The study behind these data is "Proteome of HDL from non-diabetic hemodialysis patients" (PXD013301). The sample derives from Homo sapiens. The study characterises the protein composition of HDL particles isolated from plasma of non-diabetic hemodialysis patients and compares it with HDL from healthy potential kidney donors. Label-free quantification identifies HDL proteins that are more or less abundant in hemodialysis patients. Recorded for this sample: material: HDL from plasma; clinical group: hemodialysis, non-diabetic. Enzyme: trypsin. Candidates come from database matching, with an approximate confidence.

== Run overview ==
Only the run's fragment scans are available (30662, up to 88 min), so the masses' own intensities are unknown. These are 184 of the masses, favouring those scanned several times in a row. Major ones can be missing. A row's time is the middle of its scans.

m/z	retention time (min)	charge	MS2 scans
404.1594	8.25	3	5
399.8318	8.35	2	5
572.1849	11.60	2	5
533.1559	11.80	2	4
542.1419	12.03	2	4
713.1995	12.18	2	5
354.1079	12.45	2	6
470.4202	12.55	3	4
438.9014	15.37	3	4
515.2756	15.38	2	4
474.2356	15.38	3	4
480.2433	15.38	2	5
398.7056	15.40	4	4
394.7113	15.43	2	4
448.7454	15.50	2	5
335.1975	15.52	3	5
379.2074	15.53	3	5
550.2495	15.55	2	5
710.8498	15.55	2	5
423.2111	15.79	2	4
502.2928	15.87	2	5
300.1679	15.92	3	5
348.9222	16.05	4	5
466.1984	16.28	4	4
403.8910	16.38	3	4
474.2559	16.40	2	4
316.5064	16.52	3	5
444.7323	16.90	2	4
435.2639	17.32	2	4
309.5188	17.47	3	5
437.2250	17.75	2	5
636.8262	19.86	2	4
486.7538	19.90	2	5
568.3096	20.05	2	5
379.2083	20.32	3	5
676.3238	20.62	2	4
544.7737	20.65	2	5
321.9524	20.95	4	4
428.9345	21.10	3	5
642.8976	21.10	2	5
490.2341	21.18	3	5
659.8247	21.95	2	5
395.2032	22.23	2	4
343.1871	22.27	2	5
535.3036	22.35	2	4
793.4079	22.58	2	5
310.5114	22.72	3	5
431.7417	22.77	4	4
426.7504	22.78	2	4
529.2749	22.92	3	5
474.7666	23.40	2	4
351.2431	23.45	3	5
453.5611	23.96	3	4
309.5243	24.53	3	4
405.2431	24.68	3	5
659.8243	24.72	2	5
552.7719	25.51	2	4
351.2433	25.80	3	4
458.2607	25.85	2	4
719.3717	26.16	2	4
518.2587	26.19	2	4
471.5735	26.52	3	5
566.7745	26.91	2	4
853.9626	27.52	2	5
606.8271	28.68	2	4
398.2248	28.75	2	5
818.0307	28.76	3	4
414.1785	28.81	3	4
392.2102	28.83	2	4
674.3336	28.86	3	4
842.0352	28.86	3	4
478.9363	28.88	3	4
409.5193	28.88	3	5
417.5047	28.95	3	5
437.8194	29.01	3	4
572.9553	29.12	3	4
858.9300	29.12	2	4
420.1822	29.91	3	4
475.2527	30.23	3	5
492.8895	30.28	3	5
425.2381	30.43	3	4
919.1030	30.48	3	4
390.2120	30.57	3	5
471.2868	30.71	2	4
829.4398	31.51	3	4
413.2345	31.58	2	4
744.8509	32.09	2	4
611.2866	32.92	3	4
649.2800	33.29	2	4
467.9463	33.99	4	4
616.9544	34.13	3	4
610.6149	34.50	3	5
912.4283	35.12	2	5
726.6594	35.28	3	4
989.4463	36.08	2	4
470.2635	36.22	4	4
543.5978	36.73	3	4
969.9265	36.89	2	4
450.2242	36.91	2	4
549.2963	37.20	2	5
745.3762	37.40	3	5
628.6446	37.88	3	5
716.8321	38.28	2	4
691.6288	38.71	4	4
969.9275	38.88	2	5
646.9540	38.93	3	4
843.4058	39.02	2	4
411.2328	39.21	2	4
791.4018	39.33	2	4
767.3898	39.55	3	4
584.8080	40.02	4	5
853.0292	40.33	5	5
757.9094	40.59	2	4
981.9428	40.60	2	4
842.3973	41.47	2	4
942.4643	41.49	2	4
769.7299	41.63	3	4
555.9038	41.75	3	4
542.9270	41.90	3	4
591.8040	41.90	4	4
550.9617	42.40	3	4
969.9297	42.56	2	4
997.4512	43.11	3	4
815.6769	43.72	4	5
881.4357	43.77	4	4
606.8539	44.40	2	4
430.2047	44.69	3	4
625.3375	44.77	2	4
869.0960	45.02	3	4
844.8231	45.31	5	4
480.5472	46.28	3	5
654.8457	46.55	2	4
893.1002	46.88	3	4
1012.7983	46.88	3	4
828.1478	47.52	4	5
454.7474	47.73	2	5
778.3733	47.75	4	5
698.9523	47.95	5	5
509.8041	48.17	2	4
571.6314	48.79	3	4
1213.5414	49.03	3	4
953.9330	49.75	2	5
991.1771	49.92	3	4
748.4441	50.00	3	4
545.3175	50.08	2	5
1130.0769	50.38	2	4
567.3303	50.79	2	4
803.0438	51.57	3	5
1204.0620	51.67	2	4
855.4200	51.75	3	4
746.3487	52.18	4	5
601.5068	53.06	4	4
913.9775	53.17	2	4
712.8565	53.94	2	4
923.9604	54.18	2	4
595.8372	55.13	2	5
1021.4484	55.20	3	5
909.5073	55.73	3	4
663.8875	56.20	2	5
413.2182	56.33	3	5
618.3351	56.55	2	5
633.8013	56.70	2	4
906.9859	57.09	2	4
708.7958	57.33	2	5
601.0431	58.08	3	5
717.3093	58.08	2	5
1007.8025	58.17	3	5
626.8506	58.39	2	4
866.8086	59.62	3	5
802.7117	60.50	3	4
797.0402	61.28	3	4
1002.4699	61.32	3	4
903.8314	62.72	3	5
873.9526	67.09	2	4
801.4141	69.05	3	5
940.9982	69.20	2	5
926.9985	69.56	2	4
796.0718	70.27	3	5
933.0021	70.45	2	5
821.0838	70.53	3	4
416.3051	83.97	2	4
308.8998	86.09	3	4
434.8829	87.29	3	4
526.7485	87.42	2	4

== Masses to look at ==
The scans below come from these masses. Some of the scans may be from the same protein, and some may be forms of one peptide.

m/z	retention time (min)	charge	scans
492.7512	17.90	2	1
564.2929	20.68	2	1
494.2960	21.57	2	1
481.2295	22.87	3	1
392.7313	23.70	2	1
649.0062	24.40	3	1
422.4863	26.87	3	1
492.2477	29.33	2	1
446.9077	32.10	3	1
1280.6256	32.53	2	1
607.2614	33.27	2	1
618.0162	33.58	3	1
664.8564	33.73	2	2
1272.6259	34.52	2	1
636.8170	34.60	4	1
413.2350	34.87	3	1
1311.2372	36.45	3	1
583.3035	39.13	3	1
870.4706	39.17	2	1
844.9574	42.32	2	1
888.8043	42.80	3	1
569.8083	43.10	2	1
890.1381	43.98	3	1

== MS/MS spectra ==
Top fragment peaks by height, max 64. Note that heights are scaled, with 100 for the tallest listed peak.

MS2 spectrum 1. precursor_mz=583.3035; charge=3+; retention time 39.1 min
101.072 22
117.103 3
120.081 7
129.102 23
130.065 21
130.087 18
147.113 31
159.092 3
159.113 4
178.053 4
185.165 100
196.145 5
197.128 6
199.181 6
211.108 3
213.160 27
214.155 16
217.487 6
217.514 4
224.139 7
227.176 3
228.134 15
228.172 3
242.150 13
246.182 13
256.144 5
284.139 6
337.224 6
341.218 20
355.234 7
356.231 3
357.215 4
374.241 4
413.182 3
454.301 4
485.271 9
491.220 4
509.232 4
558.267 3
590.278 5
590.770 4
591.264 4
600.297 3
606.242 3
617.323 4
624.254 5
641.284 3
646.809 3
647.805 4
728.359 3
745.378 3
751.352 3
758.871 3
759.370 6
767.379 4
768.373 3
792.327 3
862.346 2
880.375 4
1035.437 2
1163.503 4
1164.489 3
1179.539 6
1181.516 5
Rank 1: IVQILPWEQNEQVK with an aluminium ion in place of three protons (+23.958 Da); the site is not settled - 0.90
Source protein: Apolipoprotein B-100 (APOB, P04114)
Assignments: 101.072 imm(Q); 129.102 y1-H2O; 130.087 y1-NH3; 147.113 y1; 159.092 imm(W); 185.165 a2; 199.181 internal-IL-CO; 213.160 b2; 214.155 internal-QI-CO; 227.176 internal-IL; 228.134 internal-VQ; 228.172 y2-H2O; 242.150 internal-QI; 246.182 y2; 256.144 internal-PW-CO; 284.139 internal-PW; 341.218 b3; 355.234 internal-QIL; 356.231 y3-H2O; 357.215 y3-NH3; 374.241 y3; 454.301 b4; 485.271 y4-H2O; 591.264 y9++; 600.297 y5-NH3; 617.323 y5; 647.805 y10++; 728.359 y6-NH3; 745.378 y6; 759.370 y12-H2O++; 768.373 y12++; 880.375 y7-H2O; 1163.503 y9-H2O; 1164.489 y9-NH3; 1181.516 y9

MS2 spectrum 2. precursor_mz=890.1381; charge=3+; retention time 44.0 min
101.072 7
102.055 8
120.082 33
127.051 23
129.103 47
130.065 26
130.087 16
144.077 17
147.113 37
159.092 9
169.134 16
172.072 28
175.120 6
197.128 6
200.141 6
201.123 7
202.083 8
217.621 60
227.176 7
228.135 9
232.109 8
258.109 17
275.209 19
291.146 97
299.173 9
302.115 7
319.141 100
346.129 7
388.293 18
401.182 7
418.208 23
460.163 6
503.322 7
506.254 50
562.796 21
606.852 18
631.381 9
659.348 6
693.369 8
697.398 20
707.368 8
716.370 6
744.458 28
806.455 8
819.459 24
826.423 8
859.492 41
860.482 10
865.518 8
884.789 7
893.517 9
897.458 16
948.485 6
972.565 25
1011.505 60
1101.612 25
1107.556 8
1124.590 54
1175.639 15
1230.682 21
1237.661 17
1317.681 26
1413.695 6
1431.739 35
Rank 1: (+57.02)-NFVASHIANILNSEELDIQDLKK - 0.65
Source protein: Apolipoprotein B-100 (APOB, P04114), if the peptide is right
Assignments: 101.072 imm(Q); 102.055 imm(E); 120.082 imm(F); 129.103 y1-H2O; 130.087 y1-NH3; 144.077 a1; 147.113 y1; 172.072 b1; 200.141 internal-NI-CO; 202.083 internal-NS; 227.176 internal-IL; 228.135 internal-NI; 275.209 y2; 291.146 a2; 299.173 internal-IAN; 302.115 b2-NH3; 319.141 b2; 388.293 y3; 401.182 b3-NH3; 418.208 b3; 503.322 y4; 506.254 b9++; 562.796 b10++; 631.381 y5; 659.348 y11++; 707.368 y12-H2O++; 716.370 y12++; 744.458 y6; 826.423 b7; 859.492 y7; 897.458 b8; 972.565 y8; 1011.505 b9; 1101.612 y9; 1107.556 b10-NH3; 1124.590 b10; 1175.639 y21++; 1230.682 y10; 1237.661 b11; 1317.681 y11; 1431.739 y12

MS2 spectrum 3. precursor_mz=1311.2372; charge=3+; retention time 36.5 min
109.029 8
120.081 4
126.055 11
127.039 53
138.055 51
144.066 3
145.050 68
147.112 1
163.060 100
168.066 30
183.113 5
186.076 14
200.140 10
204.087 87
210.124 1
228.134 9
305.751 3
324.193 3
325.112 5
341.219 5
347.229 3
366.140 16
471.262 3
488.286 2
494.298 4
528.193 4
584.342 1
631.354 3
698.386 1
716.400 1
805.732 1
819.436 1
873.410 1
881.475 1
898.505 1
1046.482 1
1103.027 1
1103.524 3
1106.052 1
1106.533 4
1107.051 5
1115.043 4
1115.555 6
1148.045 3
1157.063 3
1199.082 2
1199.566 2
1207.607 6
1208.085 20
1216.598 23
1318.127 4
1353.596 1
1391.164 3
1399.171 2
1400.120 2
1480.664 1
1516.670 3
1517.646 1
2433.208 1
Rank 1: QVLFLDTVYGN(+1702.58)C(+57.02)STHFTVK - 0.90
Source protein: Apolipoprotein B-100 (APOB, P04114)
Assignments: 120.081 imm(F); 138.055 HexNAc fragment oxonium; 144.066 HexNAc fragment oxonium; 147.112 y1; 168.066 HexNAc-2H2O oxonium; 186.076 HexNAc-H2O oxonium; 200.140 a2; 204.087 HexNAc oxonium; 210.124 b2-H2O; 228.134 b2; 324.193 b3-NH3; 341.219 b3; 347.229 y3; 366.140 HexHexNAc oxonium; 471.262 b4-NH3; 488.286 b4; 494.298 y4; 528.193 Hex2HexNAc oxonium; 584.342 b5-NH3; 631.354 y5; 698.386 b6-H2O; 716.400 b6; 819.436 y7; 898.505 b8-H2O; 1216.598 Y1++; 1318.127 Y2++; 1399.171 Y3++

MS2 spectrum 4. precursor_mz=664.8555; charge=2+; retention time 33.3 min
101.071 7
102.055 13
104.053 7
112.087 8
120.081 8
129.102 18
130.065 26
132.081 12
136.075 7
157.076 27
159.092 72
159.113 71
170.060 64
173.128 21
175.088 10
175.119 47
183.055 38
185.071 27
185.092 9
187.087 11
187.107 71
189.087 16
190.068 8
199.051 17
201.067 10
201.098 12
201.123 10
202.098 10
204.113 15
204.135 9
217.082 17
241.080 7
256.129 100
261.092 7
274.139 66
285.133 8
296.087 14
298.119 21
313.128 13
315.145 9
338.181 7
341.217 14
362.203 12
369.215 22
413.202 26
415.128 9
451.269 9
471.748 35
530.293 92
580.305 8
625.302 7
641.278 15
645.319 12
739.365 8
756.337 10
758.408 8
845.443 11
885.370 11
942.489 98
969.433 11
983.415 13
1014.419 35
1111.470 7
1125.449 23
Rank 1: unassigned

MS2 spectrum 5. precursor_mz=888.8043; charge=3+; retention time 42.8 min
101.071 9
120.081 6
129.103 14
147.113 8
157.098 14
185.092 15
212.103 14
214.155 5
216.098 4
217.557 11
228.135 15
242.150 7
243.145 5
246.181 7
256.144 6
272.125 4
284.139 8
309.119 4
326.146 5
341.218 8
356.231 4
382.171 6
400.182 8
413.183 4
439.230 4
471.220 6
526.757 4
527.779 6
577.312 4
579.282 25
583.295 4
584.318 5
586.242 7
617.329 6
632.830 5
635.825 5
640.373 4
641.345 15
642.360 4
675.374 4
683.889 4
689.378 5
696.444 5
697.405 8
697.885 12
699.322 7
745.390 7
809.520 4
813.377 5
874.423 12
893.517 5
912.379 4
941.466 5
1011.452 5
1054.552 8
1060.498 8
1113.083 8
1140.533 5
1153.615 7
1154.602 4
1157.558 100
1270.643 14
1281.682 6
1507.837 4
Relative to scan 1, the neutral mass is about 916.50 Da heavier. Shared peaks include scan 1's y1, y2, y5 and y6.
Rank 1: SPSQADINKIVQILPWEQNEQVK - 0.99
Source protein: Apolipoprotein B-100 (APOB, P04114)
Assignments: 101.071 imm(Q); 129.103 y1-H2O; 147.113 y1; 157.098 a2; 185.092 b2; 214.155 internal-QI-CO; 216.098 internal-SQ; 228.135 internal-IN; 242.150 internal-QI; 243.145 internal-NK; 246.181 y2; 256.144 internal-PW-CO; 272.125 b3; 284.139 internal-PW; 341.218 internal-IVQ; 356.231 y3-H2O; 382.171 b4-H2O; 400.182 b4; 413.183 internal-PWE; 471.220 b5; 527.779 b10++; 577.312 b11++; 579.282 y9++; 586.242 b6; 617.329 y5; 632.830 b12-NH3++; 635.825 y10++; 641.345 b12++; 689.378 b13-NH3++; 697.885 b13++; 699.322 b7; 745.390 y6; 813.377 b8; 874.423 y7; 941.466 b9; 1054.552 b10; 1060.498 y8; 1140.533 y9-NH3; 1153.615 b11; 1157.558 y9; 1270.643 y10; 1281.682 b12; 1507.837 b14

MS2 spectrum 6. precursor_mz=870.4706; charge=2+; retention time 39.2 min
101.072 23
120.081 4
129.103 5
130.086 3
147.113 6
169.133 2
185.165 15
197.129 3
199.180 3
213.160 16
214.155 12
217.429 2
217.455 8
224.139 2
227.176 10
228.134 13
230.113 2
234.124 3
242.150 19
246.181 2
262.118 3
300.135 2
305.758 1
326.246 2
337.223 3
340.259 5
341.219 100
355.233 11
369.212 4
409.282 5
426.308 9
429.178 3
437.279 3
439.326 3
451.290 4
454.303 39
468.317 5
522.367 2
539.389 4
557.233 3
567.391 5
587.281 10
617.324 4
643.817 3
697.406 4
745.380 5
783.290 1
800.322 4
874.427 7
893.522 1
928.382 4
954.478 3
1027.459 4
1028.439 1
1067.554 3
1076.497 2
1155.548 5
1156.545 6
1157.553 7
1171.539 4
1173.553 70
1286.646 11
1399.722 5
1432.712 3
Compared with scan 1, this peptide measures about 7.96 Da lighter. Shared peaks include scan 1's b2, b3, b4, y1, y2, y5 and y6. Moved by the same mass, divided by the ion's charge: that scan's y9 to 1173.553, y9++ to 587.281, y10++ to 643.817.
Rank 1: IVQILPW(+15.99)EQNEQVK - 0.75
Source protein: Apolipoprotein B-100 (APOB, P04114), if the peptide is right
Assignments: 101.072 imm(Q); 129.103 y1-H2O; 130.086 y1-NH3; 147.113 y1; 185.165 a2; 199.180 internal-IL-CO; 213.160 b2; 214.155 internal-QI-CO; 227.176 internal-IL; 228.134 internal-VQ; 242.150 internal-QI; 246.181 y2; 300.135 internal-PW(+15.99); 341.219 b3; 355.233 internal-QIL; 426.308 a4; 429.178 internal-PW(+15.99)E; 437.279 b4-NH3; 454.303 b4; 539.389 a5; 557.233 internal-PW(+15.99)EQ; 567.391 b5; 587.281 y9++; 617.324 y5; 643.817 y10++; 745.380 y6; 800.322 internal-PW(+15.99)EQNE; 874.427 y7; 1076.497 y8; 1155.548 y9-H2O; 1156.545 y9-H2O isotope; 1157.553 y9-H2O 2nd isotope; 1173.553 y9; 1286.646 y10; 1399.722 y11

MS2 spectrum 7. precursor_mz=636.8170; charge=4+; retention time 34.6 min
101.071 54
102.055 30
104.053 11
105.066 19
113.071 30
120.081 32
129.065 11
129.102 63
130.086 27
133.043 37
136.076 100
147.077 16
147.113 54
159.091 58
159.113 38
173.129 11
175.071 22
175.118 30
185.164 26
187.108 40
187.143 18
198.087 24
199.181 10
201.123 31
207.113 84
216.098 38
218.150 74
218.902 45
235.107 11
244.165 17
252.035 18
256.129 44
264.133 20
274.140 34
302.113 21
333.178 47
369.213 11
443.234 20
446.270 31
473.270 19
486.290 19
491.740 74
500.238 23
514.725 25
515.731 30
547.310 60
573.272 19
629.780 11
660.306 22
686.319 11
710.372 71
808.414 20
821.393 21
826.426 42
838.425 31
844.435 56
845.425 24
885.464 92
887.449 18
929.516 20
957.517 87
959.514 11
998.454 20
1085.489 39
Rank 1: GMTRPLSTLISSSQSC(+57.02)QYTLDAK - 0.90
Source protein: Apolipoprotein B-100 (APOB, P04114)
Assignments: 101.071 imm(Q); 104.053 imm(M); 129.102 y1-H2O; 130.086 y1-NH3; 133.043 imm(C(cam)); 136.076 imm(Y); 147.113 y1; 201.123 y2-NH3; 218.150 y2; 333.178 y3; 547.310 y5; 710.372 y6; 826.426 b8-H2O; 838.425 y7; 844.435 b8; 957.517 b9; 998.454 y8; 1085.489 y9

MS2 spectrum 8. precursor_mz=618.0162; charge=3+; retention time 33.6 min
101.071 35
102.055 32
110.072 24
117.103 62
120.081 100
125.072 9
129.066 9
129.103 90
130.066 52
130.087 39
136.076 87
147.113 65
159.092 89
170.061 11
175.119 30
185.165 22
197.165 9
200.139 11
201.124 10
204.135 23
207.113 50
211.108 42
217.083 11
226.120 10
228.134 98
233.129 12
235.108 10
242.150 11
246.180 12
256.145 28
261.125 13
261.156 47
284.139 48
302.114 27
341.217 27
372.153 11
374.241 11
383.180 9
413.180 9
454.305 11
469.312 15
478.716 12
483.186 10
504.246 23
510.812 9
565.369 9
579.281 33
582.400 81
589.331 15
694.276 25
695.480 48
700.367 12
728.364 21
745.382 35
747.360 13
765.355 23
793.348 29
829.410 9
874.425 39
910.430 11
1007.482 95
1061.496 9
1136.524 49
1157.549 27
Compared with scan 5, the neutral mass is about 812.36 Da lighter. Shared peaks include scan 5's y1, y2, y6, y7, y9 and y9++. Moved by the same mass: that scan's b12 to 469.312 (b4 here), b14 to 695.480 (b6 here).
Rank 1: KIVQILPWEQNEQVK - 0.99
Source protein: Apolipoprotein B-100 (APOB, P04114)
Assignments: 101.071 imm(Q); 102.055 imm(E); 129.103 y1-H2O; 130.087 y1-NH3; 147.113 y1; 159.092 imm(W); 246.180 y2; 341.217 internal-IVQ; 372.153 internal-EQN; 374.241 y3; 413.180 internal-PWE; 454.305 internal-IVQI; 469.312 b4; 565.369 b5-NH3; 579.281 y9++; 582.400 b5; 695.480 b6; 745.382 y6; 874.425 y7; 1157.549 y9

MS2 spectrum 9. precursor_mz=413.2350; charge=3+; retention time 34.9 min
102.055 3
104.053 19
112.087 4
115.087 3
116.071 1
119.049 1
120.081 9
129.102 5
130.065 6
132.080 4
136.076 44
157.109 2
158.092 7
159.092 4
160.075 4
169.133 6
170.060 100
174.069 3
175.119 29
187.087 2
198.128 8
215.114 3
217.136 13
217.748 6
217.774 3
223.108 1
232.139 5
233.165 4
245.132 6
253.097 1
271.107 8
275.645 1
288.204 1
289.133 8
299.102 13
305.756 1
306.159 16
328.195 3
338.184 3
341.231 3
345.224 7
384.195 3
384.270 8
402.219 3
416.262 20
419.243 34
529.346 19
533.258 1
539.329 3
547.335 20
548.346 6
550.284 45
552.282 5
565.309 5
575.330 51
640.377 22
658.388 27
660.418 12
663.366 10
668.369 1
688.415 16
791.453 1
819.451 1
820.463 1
Rank 1: RLAAYLMLMR - 0.99
Source protein: Apolipoprotein B-100 (APOB, P04114)
Assignments: 104.053 imm(M); 112.087 imm(R-NH3); 136.076 imm(Y); 157.109 y1-H2O; 158.092 y1-NH3; 175.119 y1; 217.136 internal-LM-CO; 245.132 internal-LM; 275.645 y4++; 289.133 y2-NH3; 306.159 y2; 341.231 b3; 402.219 y3-NH3; 419.243 y3; 533.258 y4-NH3; 547.335 a5; 550.284 y4; 575.330 b5; 660.418 a6; 663.366 y5; 688.415 b6; 791.453 a7; 819.451 b7

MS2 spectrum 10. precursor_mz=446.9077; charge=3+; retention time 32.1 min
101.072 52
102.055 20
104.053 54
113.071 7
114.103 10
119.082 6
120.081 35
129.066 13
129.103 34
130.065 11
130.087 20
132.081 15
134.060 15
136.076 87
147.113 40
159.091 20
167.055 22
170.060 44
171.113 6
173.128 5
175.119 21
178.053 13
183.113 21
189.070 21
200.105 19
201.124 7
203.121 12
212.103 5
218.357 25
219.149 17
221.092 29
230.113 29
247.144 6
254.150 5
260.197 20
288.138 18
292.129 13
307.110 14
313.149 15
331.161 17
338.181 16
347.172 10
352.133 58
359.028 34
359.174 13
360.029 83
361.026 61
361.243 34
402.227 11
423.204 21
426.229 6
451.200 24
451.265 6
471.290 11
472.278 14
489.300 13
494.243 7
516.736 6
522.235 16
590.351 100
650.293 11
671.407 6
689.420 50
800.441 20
Rank 1: YGMVAQVTQTLK - 0.99
Source protein: Apolipoprotein B-100 (APOB, P04114)
Assignments: 101.072 imm(Q); 104.053 imm(M); 129.103 y1-H2O; 130.087 y1-NH3; 136.076 imm(Y); 147.113 y1; 171.113 internal-VA; 173.128 internal-VT-CO; 183.113 internal-VT-H2O; 189.070 internal-GM; 200.105 internal-AQ; 201.124 internal-VT; 212.103 internal-TQ-H2O; 221.092 b2; 230.113 internal-TQ; 260.197 y2; 288.138 internal-GMV; 313.149 internal-TQT-H2O; 331.161 internal-TQT; 352.133 b3; 359.174 internal-GMVA; 361.243 y3; 423.204 a4; 451.200 b4; 471.290 y4-H2O; 472.278 y4-NH3; 489.300 y4; 494.243 a5; 522.235 b5; 590.351 y5; 650.293 b6; 671.407 y6-H2O; 689.420 y6

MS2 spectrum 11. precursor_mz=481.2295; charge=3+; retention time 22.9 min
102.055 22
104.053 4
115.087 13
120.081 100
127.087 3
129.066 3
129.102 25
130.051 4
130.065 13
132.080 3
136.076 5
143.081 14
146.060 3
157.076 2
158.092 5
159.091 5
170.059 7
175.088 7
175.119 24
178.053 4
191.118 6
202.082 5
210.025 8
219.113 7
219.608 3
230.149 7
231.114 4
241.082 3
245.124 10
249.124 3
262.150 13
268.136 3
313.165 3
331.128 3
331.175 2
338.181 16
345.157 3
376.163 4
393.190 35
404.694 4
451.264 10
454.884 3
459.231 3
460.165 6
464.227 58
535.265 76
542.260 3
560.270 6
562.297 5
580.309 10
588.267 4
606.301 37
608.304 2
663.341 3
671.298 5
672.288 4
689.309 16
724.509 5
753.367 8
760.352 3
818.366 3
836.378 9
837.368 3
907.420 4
Rank 1: TKNSEEFAAAMSR - 0.98
Source protein: Apolipoprotein B-100 (APOB, P04114)
Assignments: 102.055 imm(E); 104.053 imm(M); 115.087 internal-AA-CO; 120.081 imm(F); 143.081 internal-AA; 158.092 y1-NH3; 175.119 y1; 191.118 internal-FA-CO; 202.082 internal-NS; 219.113 internal-FA; 230.149 b2; 245.124 y2-NH3; 262.150 y2; 268.136 y5++; 345.157 b6++; 376.163 y3-NH3; 393.190 y3; 460.165 internal-NSEE; 464.227 y4; 535.265 y5; 542.260 b5-H2O; 560.270 b5; 606.301 y6; 671.298 b6-H2O; 672.288 b6-NH3; 689.309 b6; 753.367 y7; 818.366 b7-H2O; 836.378 b7; 907.420 b8

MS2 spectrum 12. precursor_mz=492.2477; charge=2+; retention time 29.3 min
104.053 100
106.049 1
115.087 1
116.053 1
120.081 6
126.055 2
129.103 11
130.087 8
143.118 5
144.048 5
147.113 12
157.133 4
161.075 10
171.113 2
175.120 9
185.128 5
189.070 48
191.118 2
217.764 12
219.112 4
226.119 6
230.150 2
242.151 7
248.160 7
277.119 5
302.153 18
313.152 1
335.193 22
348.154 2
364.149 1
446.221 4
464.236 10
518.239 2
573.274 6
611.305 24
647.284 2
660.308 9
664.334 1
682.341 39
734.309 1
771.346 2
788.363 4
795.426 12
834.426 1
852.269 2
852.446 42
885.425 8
Rank 1: MGLAFESTK - 0.99
Source protein: Apolipoprotein B-100 (APOB, P04114)
Assignments: 104.053 imm(M); 120.081 imm(F); 129.103 y1-H2O; 130.087 y1-NH3; 143.118 internal-GL-CO; 147.113 y1; 157.133 internal-LA-CO; 161.075 a2; 171.113 internal-GL; 185.128 internal-LA; 189.070 b2; 191.118 internal-AF-CO; 219.112 internal-AF; 230.150 y2-H2O; 242.151 internal-GLA; 248.160 y2; 277.119 internal-FE; 302.153 b3; 335.193 y3; 348.154 internal-AFE; 364.149 internal-FES; 446.221 y4-H2O; 464.236 y4; 611.305 y5; 664.334 y6-H2O; 682.341 y6; 795.426 y7; 852.446 y8

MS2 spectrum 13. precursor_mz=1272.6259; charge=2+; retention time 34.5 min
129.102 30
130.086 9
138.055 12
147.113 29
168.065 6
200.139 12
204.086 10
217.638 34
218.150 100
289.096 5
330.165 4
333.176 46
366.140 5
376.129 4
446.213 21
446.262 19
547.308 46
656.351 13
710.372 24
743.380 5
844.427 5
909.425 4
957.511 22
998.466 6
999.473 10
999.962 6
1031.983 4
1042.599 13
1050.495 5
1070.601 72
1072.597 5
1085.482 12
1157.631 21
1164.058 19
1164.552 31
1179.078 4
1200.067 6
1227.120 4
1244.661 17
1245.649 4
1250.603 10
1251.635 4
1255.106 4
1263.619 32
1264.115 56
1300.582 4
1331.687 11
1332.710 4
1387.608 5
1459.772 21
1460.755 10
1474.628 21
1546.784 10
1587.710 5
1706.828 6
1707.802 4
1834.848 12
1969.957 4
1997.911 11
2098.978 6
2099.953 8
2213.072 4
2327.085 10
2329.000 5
Same neutral mass as scan 7, in a different charge state and at about the same time. The peaks in common include that scan's b9, y1, y2, y3, y5, y6, y8 and y9.
Rank 1: GMTRPLSTLISSSQSC(+57.02)QYTLDAK - 0.99
Source protein: Apolipoprotein B-100 (APOB, P04114)
Assignments: 129.102 y1-H2O; 130.086 y1-NH3; 147.113 y1; 200.139 y2-H2O; 218.150 y2; 289.096 internal-C(+57.02)Q; 330.165 internal-TLD; 333.176 y3; 376.129 internal-QSC(+57.02); 446.213 b4; 446.262 y4; 547.308 y5; 656.351 b6; 710.372 y6; 743.380 b7; 844.427 b8; 909.425 b17-NH3++; 957.511 b9; 998.466 y8; 999.473 b18++; 1042.599 a10; 1070.601 b10; 1085.482 y9; 1157.631 b11; 1164.058 b21++; 1164.552 b21++ isotope; 1244.661 b12; 1263.619 parent-H2O++; 1264.115 parent-NH3++; 1300.582 y11; 1331.687 b13; 1387.608 y12; 1459.772 b14; 1474.628 y13; 1546.784 b15; 1587.710 y14; 1706.828 b16; 1834.848 b17; 1997.911 b18; 2098.978 b19; 2327.085 b21

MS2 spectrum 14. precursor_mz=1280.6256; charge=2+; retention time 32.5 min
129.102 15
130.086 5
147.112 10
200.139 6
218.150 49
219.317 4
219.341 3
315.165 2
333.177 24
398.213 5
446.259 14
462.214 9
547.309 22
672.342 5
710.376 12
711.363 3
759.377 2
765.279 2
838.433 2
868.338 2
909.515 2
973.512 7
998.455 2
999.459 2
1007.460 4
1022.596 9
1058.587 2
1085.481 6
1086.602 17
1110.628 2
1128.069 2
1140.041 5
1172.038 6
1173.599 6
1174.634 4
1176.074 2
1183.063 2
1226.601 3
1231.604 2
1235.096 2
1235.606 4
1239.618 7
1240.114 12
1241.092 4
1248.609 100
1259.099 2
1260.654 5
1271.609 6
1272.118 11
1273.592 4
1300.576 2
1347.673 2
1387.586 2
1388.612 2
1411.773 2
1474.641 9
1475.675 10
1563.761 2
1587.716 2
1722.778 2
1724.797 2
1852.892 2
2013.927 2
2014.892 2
Relative to scan 7, this peptide measures about 16.00 Da heavier. The peaks in common include scan 7's y1, y2, y3, y5, y6, y7, y8 and y9. Shifted by that mass: scan 7's b9 to 973.512.
Rank 1: GM(+15.99)TRPLSTLISSSQSC(+57.02)QYTLDAK - 0.99
Source protein: Apolipoprotein B-100 (APOB, P04114)
Assignments: 129.102 y1-H2O; 130.086 y1-NH3; 147.112 y1; 200.139 y2-H2O; 218.150 y2; 315.165 y3-H2O; 333.177 y3; 398.213 b4-CH4SO; 446.259 y4; 462.214 b4; 547.309 y5; 672.342 b6; 710.376 y6; 759.377 b7; 838.433 y7; 909.515 b9-CH4SO; 973.512 b9; 998.455 y8; 999.459 y8 isotope; 1007.460 b18++; 1022.596 b10-CH4SO; 1085.481 y9; 1086.602 b10; 1128.069 y20++; 1172.038 b21++; 1260.654 b12; 1271.609 parent-H2O++; 1272.118 parent-NH3++; 1300.576 y11; 1347.673 b13; 1474.641 y13; 1587.716 y14; 2013.927 b18

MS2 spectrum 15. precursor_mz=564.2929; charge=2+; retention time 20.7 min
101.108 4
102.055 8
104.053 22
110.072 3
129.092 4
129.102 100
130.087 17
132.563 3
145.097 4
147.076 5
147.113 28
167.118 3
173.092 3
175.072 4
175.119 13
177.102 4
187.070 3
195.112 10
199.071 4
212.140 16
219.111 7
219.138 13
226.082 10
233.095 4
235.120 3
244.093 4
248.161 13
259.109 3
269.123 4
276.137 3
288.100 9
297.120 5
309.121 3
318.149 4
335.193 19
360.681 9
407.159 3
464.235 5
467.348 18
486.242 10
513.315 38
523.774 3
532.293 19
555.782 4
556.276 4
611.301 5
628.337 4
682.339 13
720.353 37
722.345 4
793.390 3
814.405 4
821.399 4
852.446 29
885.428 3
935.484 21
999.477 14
Relative to scan 12, this peptide measures about 144.09 Da heavier. The peaks in common include that scan's y1, y2, y3, y4, y5, y6 and y8.
Rank 1: KM(+15.99)GLAFESTK - 0.99
Source protein: Apolipoprotein B-100 (APOB, P04114)
Assignments: 101.108 a1; 102.055 imm(E); 104.053 imm(M); 129.102 y1-H2O; 130.087 y1-NH3; 147.113 y1; 212.140 b2-CH4SO; 248.161 y2; 259.109 b2-NH3; 276.137 b2; 318.149 internal-M(+15.99)GL; 335.193 y3; 464.235 y4; 532.293 parent-CH4SO++; 555.782 parent-NH3++; 611.301 y5; 682.339 y6; 793.390 b7; 852.446 y8; 935.484 y9-CH4SO; 999.477 y9

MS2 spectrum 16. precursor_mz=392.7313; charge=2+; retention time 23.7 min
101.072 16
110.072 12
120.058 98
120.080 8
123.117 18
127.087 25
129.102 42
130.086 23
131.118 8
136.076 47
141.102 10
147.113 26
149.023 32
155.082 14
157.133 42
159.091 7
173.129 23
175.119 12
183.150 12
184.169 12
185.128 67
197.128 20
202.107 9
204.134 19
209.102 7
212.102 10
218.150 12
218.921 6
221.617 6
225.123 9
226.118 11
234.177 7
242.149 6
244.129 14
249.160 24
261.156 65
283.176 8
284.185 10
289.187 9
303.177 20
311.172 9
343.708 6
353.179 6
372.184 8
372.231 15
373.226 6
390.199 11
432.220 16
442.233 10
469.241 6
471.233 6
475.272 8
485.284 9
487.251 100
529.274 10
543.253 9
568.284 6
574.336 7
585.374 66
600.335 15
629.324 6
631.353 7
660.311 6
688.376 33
Rank 1: LAIPE(+57.02)GK - 0.70
Source protein: Apolipoprotein B-100 (APOB, P04114), if the peptide is right
Assignments: 129.102 y1-H2O; 130.086 y1-NH3; 147.113 y1; 157.133 a2; 185.128 b2; 204.134 y2; 244.129 y4++; 372.184 y3-H2O; 390.199 y3; 469.241 y4-H2O; 487.251 y4; 600.335 y5

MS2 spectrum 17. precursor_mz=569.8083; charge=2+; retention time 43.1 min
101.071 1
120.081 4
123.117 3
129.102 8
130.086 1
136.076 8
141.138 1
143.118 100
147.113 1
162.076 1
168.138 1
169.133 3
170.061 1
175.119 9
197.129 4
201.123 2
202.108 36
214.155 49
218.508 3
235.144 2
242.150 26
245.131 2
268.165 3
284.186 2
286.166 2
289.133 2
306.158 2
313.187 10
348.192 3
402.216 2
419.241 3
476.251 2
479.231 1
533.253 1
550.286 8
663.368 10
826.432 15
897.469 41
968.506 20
Relative to scan 9, the neutral mass is about 99.08 Da lighter. The peaks in common include scan 9's y1, y2, y3, y4 and y5. Moved by the same mass: scan 9's b3 to 242.150 (b2 here), b5 to 476.251 (b4 here).
Rank 1: (+57.02)-LAAYLMLMR - 0.90
Source protein: Apolipoprotein B-100 (APOB, P04114)
Assignments: 136.076 imm(Y); 143.118 a1; 175.119 y1; 214.155 a2; 242.150 b2; 245.131 internal-LM; 289.133 y2-NH3; 306.158 y2; 313.187 b3; 348.192 internal-AYL; 402.216 y3-NH3; 419.241 y3; 476.251 b4; 479.231 internal-AYLM; 533.253 y4-NH3; 550.286 y4; 663.368 y5; 826.432 y6; 897.469 y7; 968.506 y8

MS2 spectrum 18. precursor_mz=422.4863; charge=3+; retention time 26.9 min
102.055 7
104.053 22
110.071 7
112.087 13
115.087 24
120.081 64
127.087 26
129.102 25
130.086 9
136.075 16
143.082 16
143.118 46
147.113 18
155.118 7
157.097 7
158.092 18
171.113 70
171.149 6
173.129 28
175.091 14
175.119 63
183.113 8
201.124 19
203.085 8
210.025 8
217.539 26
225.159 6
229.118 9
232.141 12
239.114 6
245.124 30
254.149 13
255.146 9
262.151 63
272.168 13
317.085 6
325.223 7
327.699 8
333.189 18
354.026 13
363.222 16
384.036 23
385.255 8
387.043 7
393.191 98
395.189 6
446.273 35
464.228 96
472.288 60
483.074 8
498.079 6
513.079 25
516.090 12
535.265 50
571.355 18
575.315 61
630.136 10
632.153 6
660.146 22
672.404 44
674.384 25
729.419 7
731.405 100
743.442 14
Relative to scan 11, this peptide measures about 176.23 Da lighter. Shared peaks include that scan's y1, y2, y3, y4 and y5. Moved by the same mass: scan 11's b5 to 384.036 (b3 here), b6 to 513.079 (b4 here), b7 to 660.146 (b5 here).
Rank 1: NSEEFAAAMSR + an iron(III) ion in place of three protons (+52.911 Da) (site open) - 0.90
Source protein: Apolipoprotein B-100 (APOB, P04114)
Assignments: 102.055 imm(E); 104.053 imm(M); 112.087 imm(R-NH3); 120.081 imm(F); 158.092 y1-NH3; 175.119 y1; 245.124 y2-NH3; 262.151 y2; 384.036 b3; 393.191 y3; 464.228 y4; 513.079 b4; 535.265 y5; 632.153 a5; 660.146 b5

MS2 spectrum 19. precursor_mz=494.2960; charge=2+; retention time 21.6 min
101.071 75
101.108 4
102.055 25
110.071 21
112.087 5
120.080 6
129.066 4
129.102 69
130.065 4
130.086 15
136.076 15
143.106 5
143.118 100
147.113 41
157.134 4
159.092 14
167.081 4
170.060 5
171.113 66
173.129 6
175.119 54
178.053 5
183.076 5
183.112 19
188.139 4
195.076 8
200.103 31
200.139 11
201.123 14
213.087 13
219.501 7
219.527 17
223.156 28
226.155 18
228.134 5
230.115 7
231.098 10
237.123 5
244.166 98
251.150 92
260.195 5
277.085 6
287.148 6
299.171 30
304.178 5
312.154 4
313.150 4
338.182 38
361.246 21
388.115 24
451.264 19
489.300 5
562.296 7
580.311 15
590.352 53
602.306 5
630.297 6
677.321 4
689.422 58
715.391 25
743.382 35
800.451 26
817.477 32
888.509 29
Against scan 10, this peptide measures about 351.12 Da lighter. Recurring here: that scan's y1, y2, y3, y4, y5 and y6. Moved by the same mass: scan 10's b5 to 171.113 (b2 here), b6 to 299.171 (b3 here).
Rank 1: VAQVTQTLK - 0.99
Source protein: Apolipoprotein B-100 (APOB, P04114)
Assignments: 101.071 imm(Q); 101.108 imm(K); 129.102 y1-H2O; 130.086 y1-NH3; 143.118 a2; 147.113 y1; 171.113 b2; 260.195 y2; 299.171 b3; 361.246 y3; 489.300 y4; 590.352 y5; 689.422 y6; 800.451 y7-NH3; 817.477 y7; 888.509 y8

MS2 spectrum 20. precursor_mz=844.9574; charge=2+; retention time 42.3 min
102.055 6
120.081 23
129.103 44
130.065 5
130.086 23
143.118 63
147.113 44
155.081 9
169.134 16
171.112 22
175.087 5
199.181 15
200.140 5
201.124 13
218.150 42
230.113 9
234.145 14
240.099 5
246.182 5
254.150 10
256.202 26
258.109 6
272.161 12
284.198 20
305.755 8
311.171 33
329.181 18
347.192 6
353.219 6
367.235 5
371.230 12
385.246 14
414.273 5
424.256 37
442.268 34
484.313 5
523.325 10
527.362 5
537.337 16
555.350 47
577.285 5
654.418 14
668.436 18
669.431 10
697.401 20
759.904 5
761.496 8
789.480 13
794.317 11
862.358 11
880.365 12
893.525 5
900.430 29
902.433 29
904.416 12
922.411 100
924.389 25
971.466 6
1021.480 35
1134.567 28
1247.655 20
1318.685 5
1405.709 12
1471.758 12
Rank 1: GIISALLVPPETEEAK plus a sodium ion in place of a proton (+21.982 Da), site not determined - 0.90
Source protein: Apolipoprotein B-100 (APOB, P04114)
Assignments: 102.055 imm(E); 129.103 y1-H2O; 130.086 y1-NH3; 143.118 a2; 147.113 y1; 171.112 b2; 200.140 y2-H2O; 201.124 y2-NH3; 218.150 y2; 254.150 internal-ISA-H2O; 256.202 a3; 272.161 internal-ISA; 284.198 b3; 329.181 y3-H2O; 347.192 y3; 353.219 b4-H2O; 371.230 b4; 385.246 internal-IISA; 414.273 a5; 424.256 b5-H2O; 442.268 b5; 537.337 b6-H2O; 555.350 b6; 577.285 y5; 668.436 b7; 759.904 y14++; 904.416 y8-H2O; 922.411 y8; 1021.480 y9; 1134.567 y10; 1247.655 y11; 1318.685 y12; 1405.709 y13; 1471.758 b14

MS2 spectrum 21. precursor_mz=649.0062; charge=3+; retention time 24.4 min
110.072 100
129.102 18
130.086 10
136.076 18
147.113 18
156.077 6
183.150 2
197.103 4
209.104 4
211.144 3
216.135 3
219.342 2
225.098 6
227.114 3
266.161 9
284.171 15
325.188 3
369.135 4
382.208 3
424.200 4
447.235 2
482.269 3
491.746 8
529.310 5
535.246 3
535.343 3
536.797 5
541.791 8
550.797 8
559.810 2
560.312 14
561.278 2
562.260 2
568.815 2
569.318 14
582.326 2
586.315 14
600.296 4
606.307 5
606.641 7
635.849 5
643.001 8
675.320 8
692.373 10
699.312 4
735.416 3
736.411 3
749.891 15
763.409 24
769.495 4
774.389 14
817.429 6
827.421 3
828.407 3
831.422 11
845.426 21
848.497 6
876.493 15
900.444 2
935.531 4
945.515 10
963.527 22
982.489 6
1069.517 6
Rank 1: SRATLYALSHAVNNYHK - 0.99
Source protein: Apolipoprotein B-100 (APOB, P04114)
Assignments: 110.072 imm(H); 129.102 y1-H2O; 130.086 y1-NH3; 136.076 imm(Y); 147.113 y1; 197.103 internal-SH-CO; 209.104 internal-HA; 225.098 internal-SH; 227.114 b2-NH3; 266.161 y2-H2O; 284.171 y2; 382.208 b7++; 447.235 y3; 482.269 b9++; 491.746 y8++; 529.310 b5; 541.791 b10-H2O++; 550.797 b10++; 561.278 y4; 586.315 b11++; 635.849 b12++; 643.001 parent-H2O+++; 675.320 y5; 692.373 b6; 735.416 a7; 749.891 b14++; 763.409 b7; 774.389 y6; 828.407 y7-NH3; 831.422 b15++; 845.426 y7; 848.497 a8; 876.493 b8; 935.531 a9; 945.515 b9-H2O; 963.527 b9; 982.489 y8; 1069.517 y9

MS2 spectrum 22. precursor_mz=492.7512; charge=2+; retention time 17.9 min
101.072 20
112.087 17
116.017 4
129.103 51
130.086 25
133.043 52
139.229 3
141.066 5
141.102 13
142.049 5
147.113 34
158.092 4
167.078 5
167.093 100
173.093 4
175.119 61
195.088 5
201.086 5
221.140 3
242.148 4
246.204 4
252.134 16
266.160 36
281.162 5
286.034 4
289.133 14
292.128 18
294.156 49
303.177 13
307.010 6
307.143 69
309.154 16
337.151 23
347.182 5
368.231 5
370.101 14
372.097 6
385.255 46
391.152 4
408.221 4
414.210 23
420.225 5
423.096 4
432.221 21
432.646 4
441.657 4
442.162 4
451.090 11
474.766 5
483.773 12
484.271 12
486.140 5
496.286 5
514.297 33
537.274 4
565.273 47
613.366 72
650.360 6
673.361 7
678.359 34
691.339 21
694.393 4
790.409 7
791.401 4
Rank 1: H(+57.02)VAEAIC(+57.02)K - 0.60 / (+57.02)-HVAEAIC(+57.02)K - 0.30
The site of the modification is ambiguous.
Source protein: Apolipoprotein B-100 (APOB, P04114)
Assignments under the best match: 129.103 y1-H2O; 130.086 y1-NH3; 133.043 imm(C(cam)); 147.113 y1; 167.093 a1; 266.160 a2; 289.133 y2-H2O; 294.156 b2; 307.143 y2; 347.182 b3-H2O; 420.225 y3; 537.274 a5; 565.273 b5; 650.360 a6; 678.359 b6; 691.339 y6; 790.409 y7

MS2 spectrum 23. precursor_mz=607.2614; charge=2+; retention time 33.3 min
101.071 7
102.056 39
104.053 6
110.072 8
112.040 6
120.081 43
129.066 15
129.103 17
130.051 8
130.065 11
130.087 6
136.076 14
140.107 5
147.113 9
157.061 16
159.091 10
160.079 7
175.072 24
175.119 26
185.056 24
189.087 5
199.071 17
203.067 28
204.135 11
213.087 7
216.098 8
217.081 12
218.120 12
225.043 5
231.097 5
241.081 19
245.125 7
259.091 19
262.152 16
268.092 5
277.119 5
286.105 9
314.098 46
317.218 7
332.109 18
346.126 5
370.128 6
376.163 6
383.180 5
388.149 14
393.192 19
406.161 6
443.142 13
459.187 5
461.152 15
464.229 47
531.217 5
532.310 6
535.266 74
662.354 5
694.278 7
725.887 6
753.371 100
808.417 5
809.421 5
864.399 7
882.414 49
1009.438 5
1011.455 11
Against scan 18, the neutral mass is about 51.93 Da lighter. The peaks in common include that scan's y1, y2, y3, y4 and y5. Shifted by that mass: scan 18's b3 to 332.109, b4 to 461.152.
Rank 1: N(+0.98)SEEFAAAMSR - 0.99
Source protein: Apolipoprotein B-100 (APOB, P04114)
Assignments: 102.056 imm(E); 104.053 imm(M); 120.081 imm(F); 175.072 a2; 175.119 y1; 185.056 b2-H2O; 189.087 internal-SE-CO; 199.071 internal-SE-H2O; 203.067 b2; 217.081 internal-SE; 231.097 internal-EE-CO; 241.081 internal-EE-H2O; 245.125 y2-NH3; 259.091 internal-EE; 262.152 y2; 277.119 internal-EF; 314.098 b3-H2O; 332.109 b3; 346.126 internal-SEE; 376.163 y3-NH3; 388.149 internal-EEF-H2O; 393.192 y3; 406.161 internal-EEF; 443.142 b4-H2O; 461.152 b4; 464.229 y4; 535.266 y5; 753.371 y7; 864.399 y8-H2O; 882.414 y8; 1011.455 y9

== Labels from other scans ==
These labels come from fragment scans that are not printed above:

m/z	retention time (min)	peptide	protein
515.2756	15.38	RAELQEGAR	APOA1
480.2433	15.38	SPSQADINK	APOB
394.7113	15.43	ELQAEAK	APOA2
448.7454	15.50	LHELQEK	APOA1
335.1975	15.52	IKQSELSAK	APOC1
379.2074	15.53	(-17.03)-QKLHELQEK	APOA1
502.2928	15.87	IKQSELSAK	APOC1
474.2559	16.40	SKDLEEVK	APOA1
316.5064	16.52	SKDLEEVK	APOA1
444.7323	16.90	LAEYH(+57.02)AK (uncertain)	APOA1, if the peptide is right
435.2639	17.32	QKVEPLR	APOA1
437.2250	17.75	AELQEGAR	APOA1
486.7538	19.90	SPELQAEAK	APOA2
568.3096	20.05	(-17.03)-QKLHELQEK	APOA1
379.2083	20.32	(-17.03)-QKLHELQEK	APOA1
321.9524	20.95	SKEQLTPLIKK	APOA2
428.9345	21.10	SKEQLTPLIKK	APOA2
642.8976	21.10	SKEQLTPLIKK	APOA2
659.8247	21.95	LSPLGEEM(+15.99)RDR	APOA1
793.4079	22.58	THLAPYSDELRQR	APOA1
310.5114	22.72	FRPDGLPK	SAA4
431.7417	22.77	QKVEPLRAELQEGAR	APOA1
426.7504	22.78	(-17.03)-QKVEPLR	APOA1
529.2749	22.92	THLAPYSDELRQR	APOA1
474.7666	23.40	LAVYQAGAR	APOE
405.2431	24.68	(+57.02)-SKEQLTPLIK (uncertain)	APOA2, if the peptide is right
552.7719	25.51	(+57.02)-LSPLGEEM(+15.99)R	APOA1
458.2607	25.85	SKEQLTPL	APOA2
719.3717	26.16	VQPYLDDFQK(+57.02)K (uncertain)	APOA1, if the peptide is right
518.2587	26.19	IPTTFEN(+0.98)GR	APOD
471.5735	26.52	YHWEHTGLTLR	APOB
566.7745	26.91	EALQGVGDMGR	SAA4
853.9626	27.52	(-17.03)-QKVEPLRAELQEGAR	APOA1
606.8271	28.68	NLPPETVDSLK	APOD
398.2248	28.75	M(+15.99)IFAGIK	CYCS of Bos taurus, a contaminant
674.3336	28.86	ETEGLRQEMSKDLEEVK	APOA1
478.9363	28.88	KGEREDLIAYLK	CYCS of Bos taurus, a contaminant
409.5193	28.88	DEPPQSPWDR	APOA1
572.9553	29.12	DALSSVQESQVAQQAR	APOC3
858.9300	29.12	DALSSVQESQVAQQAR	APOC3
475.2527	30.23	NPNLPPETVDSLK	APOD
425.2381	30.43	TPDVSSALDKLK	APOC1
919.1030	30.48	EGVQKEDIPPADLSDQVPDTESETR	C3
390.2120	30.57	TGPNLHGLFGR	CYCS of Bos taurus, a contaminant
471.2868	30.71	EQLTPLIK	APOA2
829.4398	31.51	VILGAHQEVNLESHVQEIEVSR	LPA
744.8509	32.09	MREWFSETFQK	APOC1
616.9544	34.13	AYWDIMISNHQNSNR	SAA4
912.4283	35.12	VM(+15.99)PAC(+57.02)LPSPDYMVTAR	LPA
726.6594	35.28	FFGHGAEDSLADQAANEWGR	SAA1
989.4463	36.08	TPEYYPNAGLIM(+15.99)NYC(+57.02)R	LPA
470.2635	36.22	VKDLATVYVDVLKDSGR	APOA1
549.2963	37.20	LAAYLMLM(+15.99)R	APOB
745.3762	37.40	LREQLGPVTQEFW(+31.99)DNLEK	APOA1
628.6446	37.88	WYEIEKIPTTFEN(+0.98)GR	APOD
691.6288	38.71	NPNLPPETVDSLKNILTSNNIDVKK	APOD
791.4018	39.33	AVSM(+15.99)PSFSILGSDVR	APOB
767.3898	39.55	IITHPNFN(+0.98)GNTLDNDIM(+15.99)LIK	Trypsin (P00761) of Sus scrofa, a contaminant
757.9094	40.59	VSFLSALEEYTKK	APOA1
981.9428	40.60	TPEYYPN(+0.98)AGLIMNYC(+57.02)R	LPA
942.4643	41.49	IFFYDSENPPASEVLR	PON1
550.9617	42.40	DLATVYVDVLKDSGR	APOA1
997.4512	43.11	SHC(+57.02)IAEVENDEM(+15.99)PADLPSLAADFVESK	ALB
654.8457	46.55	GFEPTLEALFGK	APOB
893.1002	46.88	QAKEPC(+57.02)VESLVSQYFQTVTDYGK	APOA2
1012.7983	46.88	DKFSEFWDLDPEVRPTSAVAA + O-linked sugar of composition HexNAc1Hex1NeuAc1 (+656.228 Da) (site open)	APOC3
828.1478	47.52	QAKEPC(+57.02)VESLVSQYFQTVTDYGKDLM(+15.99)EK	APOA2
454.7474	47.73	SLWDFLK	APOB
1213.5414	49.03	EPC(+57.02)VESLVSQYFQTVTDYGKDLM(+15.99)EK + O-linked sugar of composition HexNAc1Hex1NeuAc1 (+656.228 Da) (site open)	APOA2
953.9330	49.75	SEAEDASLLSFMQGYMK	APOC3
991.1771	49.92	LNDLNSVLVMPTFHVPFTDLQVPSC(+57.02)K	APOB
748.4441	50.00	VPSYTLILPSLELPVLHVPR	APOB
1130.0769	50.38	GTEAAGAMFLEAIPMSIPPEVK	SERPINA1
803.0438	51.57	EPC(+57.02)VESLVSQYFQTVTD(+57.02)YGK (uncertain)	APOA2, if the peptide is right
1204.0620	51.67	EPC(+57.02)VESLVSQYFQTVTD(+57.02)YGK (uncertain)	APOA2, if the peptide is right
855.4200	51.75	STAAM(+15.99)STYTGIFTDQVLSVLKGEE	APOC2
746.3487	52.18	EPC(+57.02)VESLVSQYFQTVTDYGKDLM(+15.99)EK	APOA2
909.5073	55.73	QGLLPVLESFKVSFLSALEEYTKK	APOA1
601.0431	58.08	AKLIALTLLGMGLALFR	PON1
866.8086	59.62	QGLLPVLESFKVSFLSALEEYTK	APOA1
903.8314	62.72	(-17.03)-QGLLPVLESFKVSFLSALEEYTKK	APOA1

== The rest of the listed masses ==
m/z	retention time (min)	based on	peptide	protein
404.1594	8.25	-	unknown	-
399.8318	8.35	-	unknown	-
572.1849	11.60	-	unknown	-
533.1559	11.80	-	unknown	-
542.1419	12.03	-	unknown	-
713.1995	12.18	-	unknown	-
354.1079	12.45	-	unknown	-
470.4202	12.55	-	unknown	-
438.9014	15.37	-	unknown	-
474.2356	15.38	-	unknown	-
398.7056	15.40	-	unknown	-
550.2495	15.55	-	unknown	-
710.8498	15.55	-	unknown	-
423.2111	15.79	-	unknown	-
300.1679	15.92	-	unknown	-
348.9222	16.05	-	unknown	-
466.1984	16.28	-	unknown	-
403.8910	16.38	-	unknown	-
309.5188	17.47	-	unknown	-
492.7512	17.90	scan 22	H(+57.02)VAEAIC(+57.02)K (site uncertain)	APOB
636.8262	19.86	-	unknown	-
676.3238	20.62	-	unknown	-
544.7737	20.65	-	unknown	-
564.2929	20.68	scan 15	KM(+15.99)GLAFESTK	APOB
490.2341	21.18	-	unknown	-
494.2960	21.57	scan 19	VAQVTQTLK	APOB
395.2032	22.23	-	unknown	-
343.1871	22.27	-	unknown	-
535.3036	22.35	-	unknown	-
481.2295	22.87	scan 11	TKNSEEFAAAMSR	APOB
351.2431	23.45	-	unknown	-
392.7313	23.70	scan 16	LAIPE(+57.02)GK (uncertain)	APOB, if the peptide is right
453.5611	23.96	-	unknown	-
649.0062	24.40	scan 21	SRATLYALSHAVNNYHK	APOB
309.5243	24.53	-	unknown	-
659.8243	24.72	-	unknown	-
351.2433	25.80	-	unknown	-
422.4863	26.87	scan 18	NSEEFAAAMSR with an iron(III) ion in place of three protons (+52.911 Da); the site is not settled	APOB
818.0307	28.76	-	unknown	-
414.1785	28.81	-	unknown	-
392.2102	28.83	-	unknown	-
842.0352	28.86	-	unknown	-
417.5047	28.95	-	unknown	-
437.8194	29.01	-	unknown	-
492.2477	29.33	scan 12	MGLAFESTK	APOB
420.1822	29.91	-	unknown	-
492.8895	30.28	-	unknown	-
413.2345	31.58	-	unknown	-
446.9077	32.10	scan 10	YGMVAQVTQTLK	APOB
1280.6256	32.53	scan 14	GM(+15.99)TRPLSTLISSSQSC(+57.02)QYTLDAK	APOB
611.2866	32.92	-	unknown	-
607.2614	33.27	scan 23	N(+0.98)SEEFAAAMSR	APOB
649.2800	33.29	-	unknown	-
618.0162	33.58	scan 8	KIVQILPWEQNEQVK	APOB
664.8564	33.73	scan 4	unknown	-
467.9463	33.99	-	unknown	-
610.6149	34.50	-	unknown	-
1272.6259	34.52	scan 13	GMTRPLSTLISSSQSC(+57.02)QYTLDAK	APOB
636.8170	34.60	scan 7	GMTRPLSTLISSSQSC(+57.02)QYTLDAK	APOB
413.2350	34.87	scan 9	RLAAYLMLMR	APOB
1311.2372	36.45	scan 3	QVLFLDTVYGN(+1702.58)C(+57.02)STHFTVK	APOB
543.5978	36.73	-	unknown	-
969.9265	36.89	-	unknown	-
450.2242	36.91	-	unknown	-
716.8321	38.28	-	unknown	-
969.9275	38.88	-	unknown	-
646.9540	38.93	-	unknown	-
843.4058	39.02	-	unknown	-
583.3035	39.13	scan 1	IVQILPWEQNEQVK + an aluminium ion in place of three protons (+23.958 Da) (site open)	APOB
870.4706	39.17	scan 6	IVQILPW(+15.99)EQNEQVK (uncertain)	APOB, if the peptide is right
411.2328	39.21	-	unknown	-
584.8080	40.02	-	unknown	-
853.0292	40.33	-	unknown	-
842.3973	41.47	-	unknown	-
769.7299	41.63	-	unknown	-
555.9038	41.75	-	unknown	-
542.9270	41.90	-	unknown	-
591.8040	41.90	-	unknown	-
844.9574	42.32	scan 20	GIISALLVPPETEEAK and a sodium ion in place of a proton (+21.982 Da), position not fixed by the fragments	APOB
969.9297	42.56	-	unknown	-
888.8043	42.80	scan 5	SPSQADINKIVQILPWEQNEQVK	APOB
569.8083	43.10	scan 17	(+57.02)-LAAYLMLMR	APOB
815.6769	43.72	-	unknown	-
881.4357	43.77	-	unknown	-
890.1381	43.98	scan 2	(+57.02)-NFVASHIANILNSEELDIQDLKK (uncertain)	APOB, if the peptide is right
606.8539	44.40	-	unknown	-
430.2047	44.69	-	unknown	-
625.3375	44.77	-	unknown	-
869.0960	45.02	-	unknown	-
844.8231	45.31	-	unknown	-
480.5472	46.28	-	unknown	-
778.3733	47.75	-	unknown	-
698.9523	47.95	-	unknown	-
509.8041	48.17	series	likely an ethoxylated polymer, one of a series 44.026 Da apart in neutral mass	-
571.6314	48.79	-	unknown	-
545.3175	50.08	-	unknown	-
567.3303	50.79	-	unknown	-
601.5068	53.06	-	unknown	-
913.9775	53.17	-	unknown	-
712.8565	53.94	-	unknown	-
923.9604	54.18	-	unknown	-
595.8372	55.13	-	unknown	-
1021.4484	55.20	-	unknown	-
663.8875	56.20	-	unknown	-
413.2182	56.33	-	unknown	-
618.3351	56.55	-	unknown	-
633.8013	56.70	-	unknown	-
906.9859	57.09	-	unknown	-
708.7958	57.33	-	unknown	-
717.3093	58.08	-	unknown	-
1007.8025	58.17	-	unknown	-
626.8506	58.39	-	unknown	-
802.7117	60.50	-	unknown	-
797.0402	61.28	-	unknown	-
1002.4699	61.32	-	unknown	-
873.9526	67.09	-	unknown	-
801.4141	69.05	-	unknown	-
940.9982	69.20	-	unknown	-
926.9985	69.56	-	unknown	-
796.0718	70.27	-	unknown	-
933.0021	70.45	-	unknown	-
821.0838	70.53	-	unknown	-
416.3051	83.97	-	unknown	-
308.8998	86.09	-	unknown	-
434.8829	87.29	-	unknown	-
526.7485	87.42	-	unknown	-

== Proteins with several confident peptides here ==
- Scans 1, 3, 5, 7, 8, 9, 10, 11, 12, 13, 14, 15, 17, 18, 19, 20, 21, 22 and 23: 16 peptides of Apolipoprotein B-100 (APOB, P04114). These scans cover residues 116-128, 159-193, 230-252, 255-262, 276-287, 305-314, 438-454 and 558-590 of its 4563 residues. Scans 2, 6 and 16 may belong here too.